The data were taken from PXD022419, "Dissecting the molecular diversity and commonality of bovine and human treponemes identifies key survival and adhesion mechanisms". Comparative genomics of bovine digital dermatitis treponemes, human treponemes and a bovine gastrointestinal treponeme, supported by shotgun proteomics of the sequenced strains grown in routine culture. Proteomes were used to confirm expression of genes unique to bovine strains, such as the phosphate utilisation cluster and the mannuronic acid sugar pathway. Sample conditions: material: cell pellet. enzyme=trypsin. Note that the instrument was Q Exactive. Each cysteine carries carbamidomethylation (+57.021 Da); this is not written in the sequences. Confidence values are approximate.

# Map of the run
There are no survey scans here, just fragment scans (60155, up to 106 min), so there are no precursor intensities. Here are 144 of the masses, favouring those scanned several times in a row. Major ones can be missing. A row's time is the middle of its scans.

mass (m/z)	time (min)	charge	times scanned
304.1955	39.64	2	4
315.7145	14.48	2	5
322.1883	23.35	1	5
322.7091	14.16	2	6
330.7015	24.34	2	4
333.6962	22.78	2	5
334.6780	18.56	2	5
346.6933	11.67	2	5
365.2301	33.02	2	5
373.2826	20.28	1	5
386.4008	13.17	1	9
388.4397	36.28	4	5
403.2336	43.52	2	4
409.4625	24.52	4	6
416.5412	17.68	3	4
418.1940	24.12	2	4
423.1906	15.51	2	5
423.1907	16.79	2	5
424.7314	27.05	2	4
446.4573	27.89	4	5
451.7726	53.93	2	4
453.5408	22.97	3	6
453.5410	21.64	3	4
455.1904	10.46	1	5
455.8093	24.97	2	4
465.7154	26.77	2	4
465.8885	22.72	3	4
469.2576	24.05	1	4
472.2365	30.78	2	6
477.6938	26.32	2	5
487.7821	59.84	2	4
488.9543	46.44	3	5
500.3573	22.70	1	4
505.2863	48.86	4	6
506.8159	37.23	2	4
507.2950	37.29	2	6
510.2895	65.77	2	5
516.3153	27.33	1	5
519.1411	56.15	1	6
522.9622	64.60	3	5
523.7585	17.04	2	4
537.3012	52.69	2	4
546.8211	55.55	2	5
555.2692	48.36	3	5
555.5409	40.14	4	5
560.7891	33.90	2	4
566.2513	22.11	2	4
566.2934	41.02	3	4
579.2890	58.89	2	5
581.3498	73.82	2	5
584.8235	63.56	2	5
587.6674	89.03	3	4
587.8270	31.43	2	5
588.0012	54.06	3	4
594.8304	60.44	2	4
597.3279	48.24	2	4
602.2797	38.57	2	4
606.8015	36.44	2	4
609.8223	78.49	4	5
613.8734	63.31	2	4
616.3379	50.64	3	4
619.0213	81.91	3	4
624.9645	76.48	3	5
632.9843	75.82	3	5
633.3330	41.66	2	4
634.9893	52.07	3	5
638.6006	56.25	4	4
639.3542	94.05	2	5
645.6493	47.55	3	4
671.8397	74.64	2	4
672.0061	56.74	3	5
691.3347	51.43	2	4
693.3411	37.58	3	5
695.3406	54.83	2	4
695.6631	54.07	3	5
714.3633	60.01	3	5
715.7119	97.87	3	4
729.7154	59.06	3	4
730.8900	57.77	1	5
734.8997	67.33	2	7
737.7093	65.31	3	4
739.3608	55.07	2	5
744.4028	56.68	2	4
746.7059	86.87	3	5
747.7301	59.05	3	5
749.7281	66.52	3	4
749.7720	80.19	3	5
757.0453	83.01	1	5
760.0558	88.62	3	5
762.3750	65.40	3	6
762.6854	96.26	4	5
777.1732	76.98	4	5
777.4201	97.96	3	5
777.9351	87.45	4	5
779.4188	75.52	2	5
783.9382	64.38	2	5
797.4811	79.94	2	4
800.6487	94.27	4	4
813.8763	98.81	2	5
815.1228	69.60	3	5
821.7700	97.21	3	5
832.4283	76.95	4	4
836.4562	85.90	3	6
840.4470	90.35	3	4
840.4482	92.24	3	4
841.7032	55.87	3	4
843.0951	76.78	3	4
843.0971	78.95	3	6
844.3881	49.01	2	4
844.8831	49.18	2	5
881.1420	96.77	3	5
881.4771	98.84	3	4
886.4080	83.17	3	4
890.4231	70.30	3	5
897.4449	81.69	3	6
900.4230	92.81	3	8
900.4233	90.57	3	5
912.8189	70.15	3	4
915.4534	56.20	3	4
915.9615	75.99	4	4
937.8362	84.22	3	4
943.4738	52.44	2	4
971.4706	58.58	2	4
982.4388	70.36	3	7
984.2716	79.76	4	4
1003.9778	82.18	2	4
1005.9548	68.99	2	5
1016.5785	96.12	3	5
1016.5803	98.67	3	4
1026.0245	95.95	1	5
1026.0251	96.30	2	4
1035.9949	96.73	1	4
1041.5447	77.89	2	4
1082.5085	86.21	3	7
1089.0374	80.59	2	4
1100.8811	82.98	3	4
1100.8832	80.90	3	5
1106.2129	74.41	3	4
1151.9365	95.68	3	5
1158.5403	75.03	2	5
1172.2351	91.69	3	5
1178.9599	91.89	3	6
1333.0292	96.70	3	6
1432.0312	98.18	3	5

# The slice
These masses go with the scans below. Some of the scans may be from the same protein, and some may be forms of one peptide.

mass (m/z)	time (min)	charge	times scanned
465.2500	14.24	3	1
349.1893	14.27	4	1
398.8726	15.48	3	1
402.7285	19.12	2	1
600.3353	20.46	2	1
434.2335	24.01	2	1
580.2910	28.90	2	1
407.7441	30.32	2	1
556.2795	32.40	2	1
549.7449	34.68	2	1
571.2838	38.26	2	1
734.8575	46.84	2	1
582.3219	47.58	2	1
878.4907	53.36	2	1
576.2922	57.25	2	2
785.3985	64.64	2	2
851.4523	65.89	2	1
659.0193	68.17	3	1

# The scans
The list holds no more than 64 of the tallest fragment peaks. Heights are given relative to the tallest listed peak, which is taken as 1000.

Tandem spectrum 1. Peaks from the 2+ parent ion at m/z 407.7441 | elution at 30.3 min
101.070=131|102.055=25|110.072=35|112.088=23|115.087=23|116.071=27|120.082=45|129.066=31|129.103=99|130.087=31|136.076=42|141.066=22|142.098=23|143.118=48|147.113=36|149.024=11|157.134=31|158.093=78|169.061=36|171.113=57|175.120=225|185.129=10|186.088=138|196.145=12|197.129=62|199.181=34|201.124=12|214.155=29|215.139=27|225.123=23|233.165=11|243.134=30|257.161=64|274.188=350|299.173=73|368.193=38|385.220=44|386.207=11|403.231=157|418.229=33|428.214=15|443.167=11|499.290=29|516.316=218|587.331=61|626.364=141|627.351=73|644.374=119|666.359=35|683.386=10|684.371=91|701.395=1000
Proposed peptide: IGQLEVR
How sure: 0.99
Source protein: Chromosome partition protein Smc (smc, A0A0B7GWL8, Treponema phagedenis)
Marked peaks: {"Imm-Q": 101.070, "Imm-E": 102.055, "Imm-R-NH3": 112.088, "a2": 143.118, "y1-NH3": 158.093, "b2": 171.113, "y1": 175.120, "int GQ": 186.088, "int LE-CO": 215.139, "int LE-H2O": 225.123, "int LE": 243.134, "y2-NH3": 257.161, "y2": 274.188, "b3": 299.173, "y3-H2O": 385.220, "y3-NH3": 386.207, "y3": 403.231, "int GQLE": 428.214, "y4-NH3": 499.290, "y4": 516.316, "y5-H2O": 626.364, "y5-NH3": 627.351, "y5": 644.374, "y6-H2O": 683.386, "y6-NH3": 684.371, "y6": 701.395}

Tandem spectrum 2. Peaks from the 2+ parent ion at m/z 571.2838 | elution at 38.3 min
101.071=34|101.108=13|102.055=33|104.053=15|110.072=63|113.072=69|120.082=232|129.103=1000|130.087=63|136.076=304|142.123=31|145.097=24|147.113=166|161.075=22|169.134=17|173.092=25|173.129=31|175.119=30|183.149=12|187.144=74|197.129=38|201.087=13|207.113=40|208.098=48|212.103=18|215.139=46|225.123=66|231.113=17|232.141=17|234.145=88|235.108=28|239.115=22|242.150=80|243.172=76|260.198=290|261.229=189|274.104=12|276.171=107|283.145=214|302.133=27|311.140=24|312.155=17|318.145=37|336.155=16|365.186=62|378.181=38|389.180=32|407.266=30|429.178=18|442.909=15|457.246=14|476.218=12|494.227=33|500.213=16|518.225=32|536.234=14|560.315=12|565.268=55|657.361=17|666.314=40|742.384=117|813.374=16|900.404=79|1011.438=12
Proposed peptide: LQSFTAEMSK
How sure: 0.99
Source protein: Chromosome partition protein Smc (smc, A0A0B7GWL8, Treponema phagedenis)
Marked peaks: {"Imm-Q": 101.071, "Imm-K": 101.108, "Imm-E": 102.055, "Imm-M": 104.053, "Imm-F": 120.082, "y1-H2O": 129.103, "y1-NH3": 130.087, "y1": 147.113, "b2-NH3": 225.123, "y2": 234.145, "b2": 242.150, "int TAE": 302.133, "b3-NH3": 312.155, "int SFT-H2O": 318.145, "int SFT": 336.155, "y3": 365.186, "y4-H2O": 476.218, "y4": 494.227, "y5": 565.268, "y6": 666.314, "y7": 813.374, "y8": 900.404, "y9-NH3": 1011.438}

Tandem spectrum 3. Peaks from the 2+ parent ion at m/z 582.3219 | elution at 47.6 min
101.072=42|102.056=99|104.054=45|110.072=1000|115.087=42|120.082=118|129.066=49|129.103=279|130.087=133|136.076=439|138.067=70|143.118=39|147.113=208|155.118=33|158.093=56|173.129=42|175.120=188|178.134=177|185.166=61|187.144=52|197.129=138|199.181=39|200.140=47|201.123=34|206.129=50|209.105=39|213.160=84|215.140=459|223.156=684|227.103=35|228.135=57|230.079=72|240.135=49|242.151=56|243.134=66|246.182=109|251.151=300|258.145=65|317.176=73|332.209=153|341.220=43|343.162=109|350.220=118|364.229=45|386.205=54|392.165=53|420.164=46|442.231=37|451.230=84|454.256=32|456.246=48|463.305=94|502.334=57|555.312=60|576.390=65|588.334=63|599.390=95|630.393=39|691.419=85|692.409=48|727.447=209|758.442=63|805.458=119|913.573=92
Proposed peptide: EIYGLAIEQK
How sure: 0.90
Source protein: Chromosome partition protein Smc (smc, A0A0B7GWL8, Treponema phagedenis)
Marked peaks: {"Imm-Q": 101.072, "a1": 102.056, "y1-H2O": 129.103, "y1-NH3": 130.087, "Imm-Y": 136.076, "y1": 147.113, "a2": 215.140, "int GLA": 242.151, "b2": 243.134, "y2-NH3": 258.145, "y3-H2O": 386.205, "int AIEQ": 442.231, "y5": 588.334, "y7": 758.442}
Looks chimeric with: HIVLIDNIVK/2 at m/z 582.36, with y2 246.182, b2 251.151, b3 350.220, b4 463.305, b5 576.390, b7 805.458, y8 913.573

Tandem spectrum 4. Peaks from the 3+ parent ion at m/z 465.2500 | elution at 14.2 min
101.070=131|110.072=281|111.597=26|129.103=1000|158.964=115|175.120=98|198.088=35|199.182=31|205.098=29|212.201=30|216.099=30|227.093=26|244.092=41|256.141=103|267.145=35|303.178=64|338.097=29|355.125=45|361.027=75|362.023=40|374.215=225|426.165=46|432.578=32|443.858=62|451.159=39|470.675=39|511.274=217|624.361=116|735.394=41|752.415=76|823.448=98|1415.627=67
Proposed peptide: AKQNEAQLHAQR
How sure: 0.98
Source protein: Chromosome partition protein Smc (smc, A0A0B7GWL8, Treponema phagedenis)
Marked peaks: {"Imm-Q": 101.070, "Imm-H": 110.072, "y1": 175.120, "y4 2+": 256.141, "y2": 303.178, "y3": 374.215, "y4": 511.274, "y5": 624.361, "y6-NH3": 735.394, "y6": 752.415, "y7": 823.448}

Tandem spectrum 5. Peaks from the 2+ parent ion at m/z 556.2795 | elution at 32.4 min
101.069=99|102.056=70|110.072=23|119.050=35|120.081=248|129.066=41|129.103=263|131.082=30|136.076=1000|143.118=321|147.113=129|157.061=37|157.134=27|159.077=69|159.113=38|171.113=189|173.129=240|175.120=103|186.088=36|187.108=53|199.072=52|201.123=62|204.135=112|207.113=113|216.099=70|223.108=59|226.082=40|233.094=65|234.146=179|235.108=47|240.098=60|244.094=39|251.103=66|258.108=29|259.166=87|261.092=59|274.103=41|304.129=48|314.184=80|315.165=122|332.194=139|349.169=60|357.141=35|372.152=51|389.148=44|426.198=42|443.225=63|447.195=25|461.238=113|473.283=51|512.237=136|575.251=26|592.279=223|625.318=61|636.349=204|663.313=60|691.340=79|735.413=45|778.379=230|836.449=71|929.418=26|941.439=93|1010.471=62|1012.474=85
Proposed peptide: VAYSVMEQGK
How sure: 0.99
Source protein: Chromosome partition protein Smc (smc, A0A0B7GWL8, Treponema phagedenis)
Marked peaks: {"Imm-E": 102.056, "y1-H2O": 129.103, "Imm-Y": 136.076, "a2": 143.118, "y1": 147.113, "b2": 171.113, "int QG": 186.088, "y2-NH3": 187.108, "y2": 204.135, "int AY-CO": 207.113, "int YS-CO": 223.108, "int ME-CO": 233.094, "int AY": 235.108, "int EQ-H2O": 240.098, "int YS": 251.103, "int EQ": 258.108, "int ME": 261.092, "y3-H2O": 314.184, "y3-NH3": 315.165, "y3": 332.194, "int MEQ": 389.148, "y4-H2O": 443.225, "int SVME": 447.195, "y4": 461.238, "y5-NH3": 575.251, "y5": 592.279, "y6": 691.340, "y7": 778.379, "y8": 941.439, "y9": 1012.474}

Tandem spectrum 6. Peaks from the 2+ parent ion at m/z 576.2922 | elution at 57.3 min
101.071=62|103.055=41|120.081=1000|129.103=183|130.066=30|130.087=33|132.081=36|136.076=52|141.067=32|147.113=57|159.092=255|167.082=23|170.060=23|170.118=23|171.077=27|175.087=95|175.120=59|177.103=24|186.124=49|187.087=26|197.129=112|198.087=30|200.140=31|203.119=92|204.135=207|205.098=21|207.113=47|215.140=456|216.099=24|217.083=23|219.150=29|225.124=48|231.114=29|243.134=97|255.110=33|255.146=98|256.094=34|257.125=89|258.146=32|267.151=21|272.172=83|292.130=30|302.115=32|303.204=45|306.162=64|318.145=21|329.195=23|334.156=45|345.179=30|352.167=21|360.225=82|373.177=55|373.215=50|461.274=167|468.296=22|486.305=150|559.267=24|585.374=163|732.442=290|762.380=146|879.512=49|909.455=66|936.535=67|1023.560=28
Proposed peptide: ELFWDTGVGK
How sure: 0.99
Source protein: Chromosome partition protein Smc (smc, A0A0B7GWL8, Treponema phagedenis)
Marked peaks: {"Imm-F": 120.081, "y1-H2O": 129.103, "y1-NH3": 130.087, "y1": 147.113, "Imm-W": 159.092, "y2-H2O": 186.124, "y2": 204.135, "a2": 215.140, "int DT": 217.083, "b2-H2O": 225.124, "b2": 243.134, "int TGV": 258.146, "int WD": 302.115, "y3": 303.204, "int FW-CO": 306.162, "int FW": 334.156, "y4": 360.225, "y7-NH3 2+": 373.177, "y5": 461.274, "y7": 762.380, "y8": 909.455}
Looks chimeric with: GASGFFVLTPR/2 at m/z 576.32, with y1 175.120, b3 216.099, y2 272.172, y4 486.305, y5 585.374, y6 732.442, y7 879.512, y8 936.535, y9 1023.560

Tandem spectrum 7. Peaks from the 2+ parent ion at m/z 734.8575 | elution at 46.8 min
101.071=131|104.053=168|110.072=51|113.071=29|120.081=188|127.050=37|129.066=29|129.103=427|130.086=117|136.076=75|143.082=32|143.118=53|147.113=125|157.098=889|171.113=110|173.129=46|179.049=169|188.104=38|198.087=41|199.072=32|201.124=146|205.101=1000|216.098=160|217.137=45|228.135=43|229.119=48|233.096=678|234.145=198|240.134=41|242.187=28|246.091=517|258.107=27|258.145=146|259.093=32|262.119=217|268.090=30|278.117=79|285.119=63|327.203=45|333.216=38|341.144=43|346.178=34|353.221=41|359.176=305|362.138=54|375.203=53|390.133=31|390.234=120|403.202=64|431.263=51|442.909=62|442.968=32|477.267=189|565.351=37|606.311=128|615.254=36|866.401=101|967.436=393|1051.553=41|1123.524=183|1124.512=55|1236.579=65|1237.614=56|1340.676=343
Proposed peptide: TMLGVTMEESGVSK
How sure: 0.99
Source protein: Chromosome partition protein Smc (smc, A0A0B7GWL8, Treponema phagedenis)
Marked peaks: {"Imm-M": 104.053, "y1-H2O": 129.103, "y1-NH3": 130.086, "int LG-CO": 143.118, "y1": 147.113, "int GV": 157.098, "int LG": 171.113, "int VT-CO": 173.129, "int VT": 201.124, "a2": 205.101, "b2": 233.096, "y2": 234.145, "int GVT-H2O": 240.134, "int GVT": 258.145, "int EE": 259.093, "y3": 333.216, "b3": 346.178, "y7-H2O 2+": 359.176, "int TME": 362.138, "int MEE": 390.133, "y4": 390.234, "b4": 403.202, "y5": 477.267, "y6": 606.311, "y8": 866.401, "y9": 967.436, "y11": 1123.524}

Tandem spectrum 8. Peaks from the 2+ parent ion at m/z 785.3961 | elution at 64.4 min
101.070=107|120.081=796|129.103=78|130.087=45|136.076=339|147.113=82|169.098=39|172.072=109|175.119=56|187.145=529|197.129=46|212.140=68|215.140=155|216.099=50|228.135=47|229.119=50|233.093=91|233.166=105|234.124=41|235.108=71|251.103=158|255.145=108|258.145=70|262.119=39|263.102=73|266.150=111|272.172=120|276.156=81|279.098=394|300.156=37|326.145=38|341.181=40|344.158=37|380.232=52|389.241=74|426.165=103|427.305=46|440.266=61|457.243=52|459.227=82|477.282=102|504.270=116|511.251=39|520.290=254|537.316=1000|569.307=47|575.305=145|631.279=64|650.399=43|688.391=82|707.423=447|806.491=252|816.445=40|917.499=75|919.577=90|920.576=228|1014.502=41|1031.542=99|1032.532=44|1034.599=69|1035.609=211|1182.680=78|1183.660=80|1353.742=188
Proposed peptide: YDFLNTQIADLEK
How sure: 0.99
Source protein: Chromosome partition protein Smc (smc, A0A0B7GWL8, Treponema phagedenis)
Marked peaks: {"Imm-Q": 101.070, "Imm-F": 120.081, "y1-H2O": 129.103, "y1-NH3": 130.087, "Imm-Y": 136.076, "y1": 147.113, "a2": 251.103, "y2-H2O": 258.145, "y2": 276.156, "b2": 279.098, "int IAD": 300.156, "int NTQ-H2O": 326.145, "int NTQ": 344.158, "y3": 389.241, "b3": 426.165, "int LNTQ": 457.243, "y4": 504.270, "y5": 575.305, "y6": 688.391, "y7": 816.445, "y8": 917.499, "y9-NH3": 1014.502, "y9": 1031.542}
Looks chimeric with: TLGNFDLVGIPPAPR/2 at m/z 783.94, with y1 175.119, b2 215.140, y2 272.172, y4 440.266, y5 537.316, y6 650.399, y7 707.423, y8 806.491, y9 919.577, y10 1034.599

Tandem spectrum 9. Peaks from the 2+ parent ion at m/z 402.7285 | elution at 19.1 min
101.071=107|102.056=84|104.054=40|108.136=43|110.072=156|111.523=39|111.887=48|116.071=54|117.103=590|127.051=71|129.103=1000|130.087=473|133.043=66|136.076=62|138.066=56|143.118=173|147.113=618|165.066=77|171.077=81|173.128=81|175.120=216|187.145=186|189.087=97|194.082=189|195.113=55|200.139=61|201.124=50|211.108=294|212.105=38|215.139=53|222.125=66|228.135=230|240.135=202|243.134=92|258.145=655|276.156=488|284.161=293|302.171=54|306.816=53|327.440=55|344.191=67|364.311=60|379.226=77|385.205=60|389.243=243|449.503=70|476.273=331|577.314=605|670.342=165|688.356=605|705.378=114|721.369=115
Proposed peptide: VQTSLEK
How sure: 0.99
Source protein: Chromosome partition protein Smc (smc, A0A0B7GWL8, Treponema phagedenis)
Marked peaks: {"Imm-Q": 101.071, "Imm-E": 102.056, "y1-H2O": 129.103, "y1-NH3": 130.087, "y1": 147.113, "int TS-H2O": 171.077, "int SL-CO": 173.128, "int TS": 189.087, "a2": 200.139, "int SL": 201.124, "b2-NH3": 211.108, "int LE-CO": 215.139, "b2": 228.135, "int LE": 243.134, "y2-H2O": 258.145, "y2": 276.156, "int TSL-H2O": 284.161, "int TSL": 302.171, "y6-H2O 2+": 344.191, "y3": 389.243, "y4": 476.273, "y5": 577.314, "y6-NH3": 688.356, "y6": 705.378}

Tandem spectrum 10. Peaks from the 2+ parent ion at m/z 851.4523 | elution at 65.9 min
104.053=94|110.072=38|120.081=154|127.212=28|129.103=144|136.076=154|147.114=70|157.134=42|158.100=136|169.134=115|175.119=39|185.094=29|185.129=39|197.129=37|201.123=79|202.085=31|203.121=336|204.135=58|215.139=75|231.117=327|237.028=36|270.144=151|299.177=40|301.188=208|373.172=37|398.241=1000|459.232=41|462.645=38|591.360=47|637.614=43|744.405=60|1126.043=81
Proposed peptide: MVLESGIDIFAQPPGK
How sure: 0.90
Source protein: Chromosome partition protein Smc (smc, A0A0B7GWL8, Treponema phagedenis)
Marked peaks: {"Imm-M": 104.053, "Imm-F": 120.081, "y1-H2O": 129.103, "y1": 147.114, "a2": 203.121, "y2": 204.135, "b2": 231.117, "y3": 301.188, "int SGID": 373.172, "y4": 398.241, "y7": 744.405}

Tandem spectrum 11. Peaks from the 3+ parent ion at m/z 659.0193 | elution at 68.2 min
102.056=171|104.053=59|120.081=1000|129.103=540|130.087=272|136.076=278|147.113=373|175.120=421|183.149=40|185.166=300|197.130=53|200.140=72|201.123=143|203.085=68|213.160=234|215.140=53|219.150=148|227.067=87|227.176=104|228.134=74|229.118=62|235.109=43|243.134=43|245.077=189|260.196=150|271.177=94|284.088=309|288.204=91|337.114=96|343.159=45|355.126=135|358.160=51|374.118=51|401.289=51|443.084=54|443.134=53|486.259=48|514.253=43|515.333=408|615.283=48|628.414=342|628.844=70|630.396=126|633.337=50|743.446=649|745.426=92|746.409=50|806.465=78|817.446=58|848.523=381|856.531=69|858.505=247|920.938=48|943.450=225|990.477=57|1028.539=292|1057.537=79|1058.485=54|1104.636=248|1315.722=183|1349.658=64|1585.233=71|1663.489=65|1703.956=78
Proposed peptide: LKDEIFEDELDINLLR
How sure: 0.98
Source protein: Chromosome partition protein Smc (smc, A0A0B7GWL8, Treponema phagedenis)
Marked peaks: {"Imm-E": 102.056, "Imm-F": 120.081, "y1": 175.120, "y2-NH3": 271.177, "y2": 288.204, "int DEI": 358.160, "int EDE": 374.118, "y3": 401.289, "b4": 486.259, "y4": 515.333, "y5": 628.414, "y6": 743.446, "b6": 746.409, "y7": 856.531, "b8": 990.477}

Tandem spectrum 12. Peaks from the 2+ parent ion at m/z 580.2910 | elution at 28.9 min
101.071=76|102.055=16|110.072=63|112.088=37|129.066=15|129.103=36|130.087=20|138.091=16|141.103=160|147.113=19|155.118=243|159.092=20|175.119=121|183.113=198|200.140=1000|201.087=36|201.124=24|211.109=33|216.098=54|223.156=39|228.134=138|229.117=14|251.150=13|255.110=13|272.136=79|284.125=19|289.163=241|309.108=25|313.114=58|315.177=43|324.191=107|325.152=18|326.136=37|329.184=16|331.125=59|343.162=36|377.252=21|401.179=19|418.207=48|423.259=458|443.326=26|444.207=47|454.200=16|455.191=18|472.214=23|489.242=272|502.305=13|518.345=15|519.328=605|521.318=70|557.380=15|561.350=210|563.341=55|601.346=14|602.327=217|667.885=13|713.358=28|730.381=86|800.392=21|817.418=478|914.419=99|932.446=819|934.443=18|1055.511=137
Proposed peptide: NIDSQIAENR
How sure: 0.99
Source protein: Chromosome partition protein Smc (smc, A0A0B7GWL8, Treponema phagedenis)
Marked peaks: {"Imm-Q": 101.071, "Imm-E": 102.055, "Imm-R-NH3": 112.088, "y1": 175.119, "a2": 200.140, "int AE": 201.087, "int ID-CO": 201.124, "b2-NH3": 211.109, "int SQ": 216.098, "b2": 228.134, "int ID": 229.117, "y2-NH3": 272.136, "y2": 289.163, "int DSQ-H2O": 313.114, "b3-H2O": 325.152, "b3-NH3": 326.136, "int SQI": 329.184, "int DSQ": 331.125, "b3": 343.162, "y3-NH3": 401.179, "y3": 418.207, "int IDSQ": 444.207, "y4-NH3": 472.214, "y4": 489.242, "y5": 602.327, "y6-NH3": 713.358, "y6": 730.381, "y7-NH3": 800.392, "y7": 817.418, "y8": 932.446}

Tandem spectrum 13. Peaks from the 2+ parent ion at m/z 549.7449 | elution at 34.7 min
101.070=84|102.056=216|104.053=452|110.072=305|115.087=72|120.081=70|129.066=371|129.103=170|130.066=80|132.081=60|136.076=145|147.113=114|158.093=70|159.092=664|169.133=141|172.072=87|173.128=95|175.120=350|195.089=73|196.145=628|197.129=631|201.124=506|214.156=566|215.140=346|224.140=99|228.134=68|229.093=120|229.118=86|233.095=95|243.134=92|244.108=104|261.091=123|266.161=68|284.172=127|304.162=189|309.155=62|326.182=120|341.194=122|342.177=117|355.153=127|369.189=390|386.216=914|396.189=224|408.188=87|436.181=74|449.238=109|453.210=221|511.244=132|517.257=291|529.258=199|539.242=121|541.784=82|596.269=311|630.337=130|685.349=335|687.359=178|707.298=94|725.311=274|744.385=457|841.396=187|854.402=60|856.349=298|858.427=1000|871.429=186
Proposed peptide: ELMEYEER
How sure: 0.99
Source protein: Chromosome partition protein Smc (smc, A0A0B7GWL8, Treponema phagedenis)
Marked peaks: {"a1": 102.056, "Imm-M": 104.053, "Imm-Y": 136.076, "y1-NH3": 158.093, "y1": 175.120, "a2": 215.140, "b2": 243.134, "y2": 304.162, "y4": 596.269, "y5-H2O": 707.298, "y5": 725.311, "y6": 856.349}
Looks chimeric with: VEWGVGMGHK/2 at m/z 550.27, with y1 147.113, b2 229.118, y2 284.172, y3 341.194, y5 529.258, y7 685.349, y8 871.429

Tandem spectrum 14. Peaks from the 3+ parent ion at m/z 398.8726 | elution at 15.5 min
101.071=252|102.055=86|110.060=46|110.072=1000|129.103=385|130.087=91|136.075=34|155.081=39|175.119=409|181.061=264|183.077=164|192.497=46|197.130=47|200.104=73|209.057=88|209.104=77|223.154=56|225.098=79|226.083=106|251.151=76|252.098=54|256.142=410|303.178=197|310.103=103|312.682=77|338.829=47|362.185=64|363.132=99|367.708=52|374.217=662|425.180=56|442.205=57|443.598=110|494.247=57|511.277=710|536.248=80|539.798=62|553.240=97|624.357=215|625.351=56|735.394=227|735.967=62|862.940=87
Relative to scan 4, the neutral mass is about 199.13 Da lighter. The peaks in common include scan 4's y1, y2, y3, y4, y4 2+ and y5.
Proposed peptide: QNEAQLHAQR
How sure: 0.99
Source protein: Chromosome partition protein Smc (smc, A0A0B7GWL8, Treponema phagedenis)
Marked peaks: {"a1": 101.071, "Imm-E": 102.055, "Imm-H": 110.072, "y1": 175.119, "int AQ": 200.104, "int HA": 209.104, "int LH-CO": 223.154, "b2-H2O": 225.098, "b2-NH3": 226.083, "int LH": 251.151, "y4 2+": 256.142, "y2": 303.178, "y5 2+": 312.682, "y3": 374.217, "b4-H2O": 425.180, "y4-NH3": 494.247, "y4": 511.277, "b5-H2O": 553.240, "y5": 624.357, "y6-NH3": 735.394}

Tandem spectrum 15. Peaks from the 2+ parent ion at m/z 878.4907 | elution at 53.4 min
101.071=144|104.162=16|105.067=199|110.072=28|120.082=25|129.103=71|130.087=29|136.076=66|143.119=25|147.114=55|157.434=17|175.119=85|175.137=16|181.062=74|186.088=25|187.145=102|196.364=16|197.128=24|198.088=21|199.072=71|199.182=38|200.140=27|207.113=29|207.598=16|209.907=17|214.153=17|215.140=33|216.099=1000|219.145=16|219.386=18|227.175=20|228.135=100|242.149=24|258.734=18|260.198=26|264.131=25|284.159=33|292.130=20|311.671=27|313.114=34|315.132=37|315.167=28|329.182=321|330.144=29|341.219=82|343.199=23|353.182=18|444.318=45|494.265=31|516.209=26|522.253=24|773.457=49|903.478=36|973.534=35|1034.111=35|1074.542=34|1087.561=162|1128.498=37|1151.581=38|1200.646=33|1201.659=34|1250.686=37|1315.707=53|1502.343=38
Proposed peptide: SQILNLNAENSQLAIK
How sure: 0.99
Source protein: Chromosome partition protein Smc (smc, A0A0B7GWL8, Treponema phagedenis)
Marked peaks: {"Imm-Q": 101.071, "y1-H2O": 129.103, "y1-NH3": 130.087, "y1": 147.114, "int NA": 186.088, "b2-H2O": 198.088, "b2-NH3": 199.072, "int IL-CO": 199.182, "int LN-CO": 200.140, "b2": 216.099, "int IL": 227.175, "int LN": 228.135, "int QI": 242.149, "y2": 260.198, "int NAE": 315.132, "b3": 329.182, "int NSQ": 330.144, "int ILN": 341.219, "y4": 444.318, "y7": 773.457, "y9": 973.534, "y10": 1087.561, "y11": 1200.646, "y11 isotope": 1201.659}

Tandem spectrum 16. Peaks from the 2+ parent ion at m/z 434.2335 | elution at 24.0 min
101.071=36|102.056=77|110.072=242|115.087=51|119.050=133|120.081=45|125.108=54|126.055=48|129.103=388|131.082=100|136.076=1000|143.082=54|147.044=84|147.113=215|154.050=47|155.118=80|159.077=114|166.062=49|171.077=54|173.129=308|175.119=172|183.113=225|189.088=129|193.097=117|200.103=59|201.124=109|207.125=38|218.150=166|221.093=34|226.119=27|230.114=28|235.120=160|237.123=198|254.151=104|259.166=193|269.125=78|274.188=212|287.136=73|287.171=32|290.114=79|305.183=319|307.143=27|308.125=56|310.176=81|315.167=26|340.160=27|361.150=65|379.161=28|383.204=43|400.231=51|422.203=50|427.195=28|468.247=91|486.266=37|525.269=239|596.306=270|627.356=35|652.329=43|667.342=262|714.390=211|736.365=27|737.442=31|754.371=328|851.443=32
Proposed peptide: LSAAGYSAK
How sure: 0.99
Source protein: Chromosome partition protein Smc (smc, A0A0B7GWL8, Treponema phagedenis)
Marked peaks: {"int AA-CO": 115.087, "y1-H2O": 129.103, "int SA-CO": 131.082, "Imm-Y": 136.076, "int AA": 143.082, "y1": 147.113, "int SA": 159.077, "a2": 173.129, "b2-H2O": 183.113, "int GY-CO": 193.097, "int AAG": 200.103, "b2": 201.124, "y2": 218.150, "int GY": 221.093, "int SAA": 230.114, "b3-H2O": 254.151, "int SAAG": 287.136, "y3-H2O": 287.171, "int GYS-H2O": 290.114, "y3": 305.183, "int GYS": 308.125, "int AGYS": 379.161, "y4": 468.247, "y5": 525.269, "y6": 596.306, "y7": 667.342, "y8-H2O": 736.365, "y8": 754.371}

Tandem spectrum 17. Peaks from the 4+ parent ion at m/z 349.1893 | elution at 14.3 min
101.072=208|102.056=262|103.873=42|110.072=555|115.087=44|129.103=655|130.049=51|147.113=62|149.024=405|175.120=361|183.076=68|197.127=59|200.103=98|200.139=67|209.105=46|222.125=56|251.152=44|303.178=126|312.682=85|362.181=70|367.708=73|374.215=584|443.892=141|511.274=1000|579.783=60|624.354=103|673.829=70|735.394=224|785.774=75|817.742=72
The same neutral mass as scan 4, at another charge and at about the same time. Recurring here: that scan's y1, y2, y3, y4 and y5.
Proposed peptide: AKQNEAQLHAQR
How sure: 0.99
Source protein: Chromosome partition protein Smc (smc, A0A0B7GWL8, Treponema phagedenis)
Marked peaks: {"Imm-Q": 101.072, "Imm-E": 102.056, "Imm-H": 110.072, "y1": 175.120, "int AQ": 200.103, "b2": 200.139, "int HA": 209.105, "int LH": 251.152, "y2": 303.178, "y5 2+": 312.682, "y3": 374.215, "y4": 511.274, "y5": 624.354, "y6-NH3": 735.394}

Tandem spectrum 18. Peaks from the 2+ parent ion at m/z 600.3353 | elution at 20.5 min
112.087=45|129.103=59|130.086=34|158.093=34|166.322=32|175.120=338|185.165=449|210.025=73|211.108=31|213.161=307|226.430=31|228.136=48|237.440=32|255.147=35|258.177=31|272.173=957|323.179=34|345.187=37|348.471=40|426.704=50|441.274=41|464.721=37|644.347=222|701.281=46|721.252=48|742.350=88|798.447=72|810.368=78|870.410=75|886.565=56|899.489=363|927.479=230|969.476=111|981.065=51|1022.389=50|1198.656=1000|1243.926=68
Proposed peptide: unidentified

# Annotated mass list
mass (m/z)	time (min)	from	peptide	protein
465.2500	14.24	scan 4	AKQNEAQLHAQR	smc
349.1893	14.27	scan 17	AKQNEAQLHAQR	smc
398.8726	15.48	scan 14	QNEAQLHAQR	smc
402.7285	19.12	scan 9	VQTSLEK	smc
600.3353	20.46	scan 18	unlabelled	-
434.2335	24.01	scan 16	LSAAGYSAK	smc
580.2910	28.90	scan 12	NIDSQIAENR	smc
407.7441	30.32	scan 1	IGQLEVR	smc
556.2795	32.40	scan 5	VAYSVMEQGK	smc
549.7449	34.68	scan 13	ELMEYEER	smc
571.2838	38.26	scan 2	LQSFTAEMSK	smc
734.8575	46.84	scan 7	TMLGVTMEESGVSK	smc
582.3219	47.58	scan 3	EIYGLAIEQK	smc
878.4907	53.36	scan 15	SQILNLNAENSQLAIK	smc
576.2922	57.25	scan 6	ELFWDTGVGK	smc
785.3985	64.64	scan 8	YDFLNTQIADLEK	smc
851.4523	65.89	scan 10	MVLESGIDIFAQPPGK	smc
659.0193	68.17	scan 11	LKDEIFEDELDINLLR	smc

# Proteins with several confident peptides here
- Scans 1, 2, 3, 4, 5, 6, 7, 8, 9, 10, 11, 12, 13, 14, 15, 16 and 17: 16 peptides of Chromosome partition protein Smc (smc, A0A0B7GWL8, Treponema phagedenis). These scans cover residues 126-145, 218-233, 289-310, 318-324, 417-425, 517-526, 534-549, 655-671, 697-704, 747-759, 812-827 and 905-918 of its 1028 residues.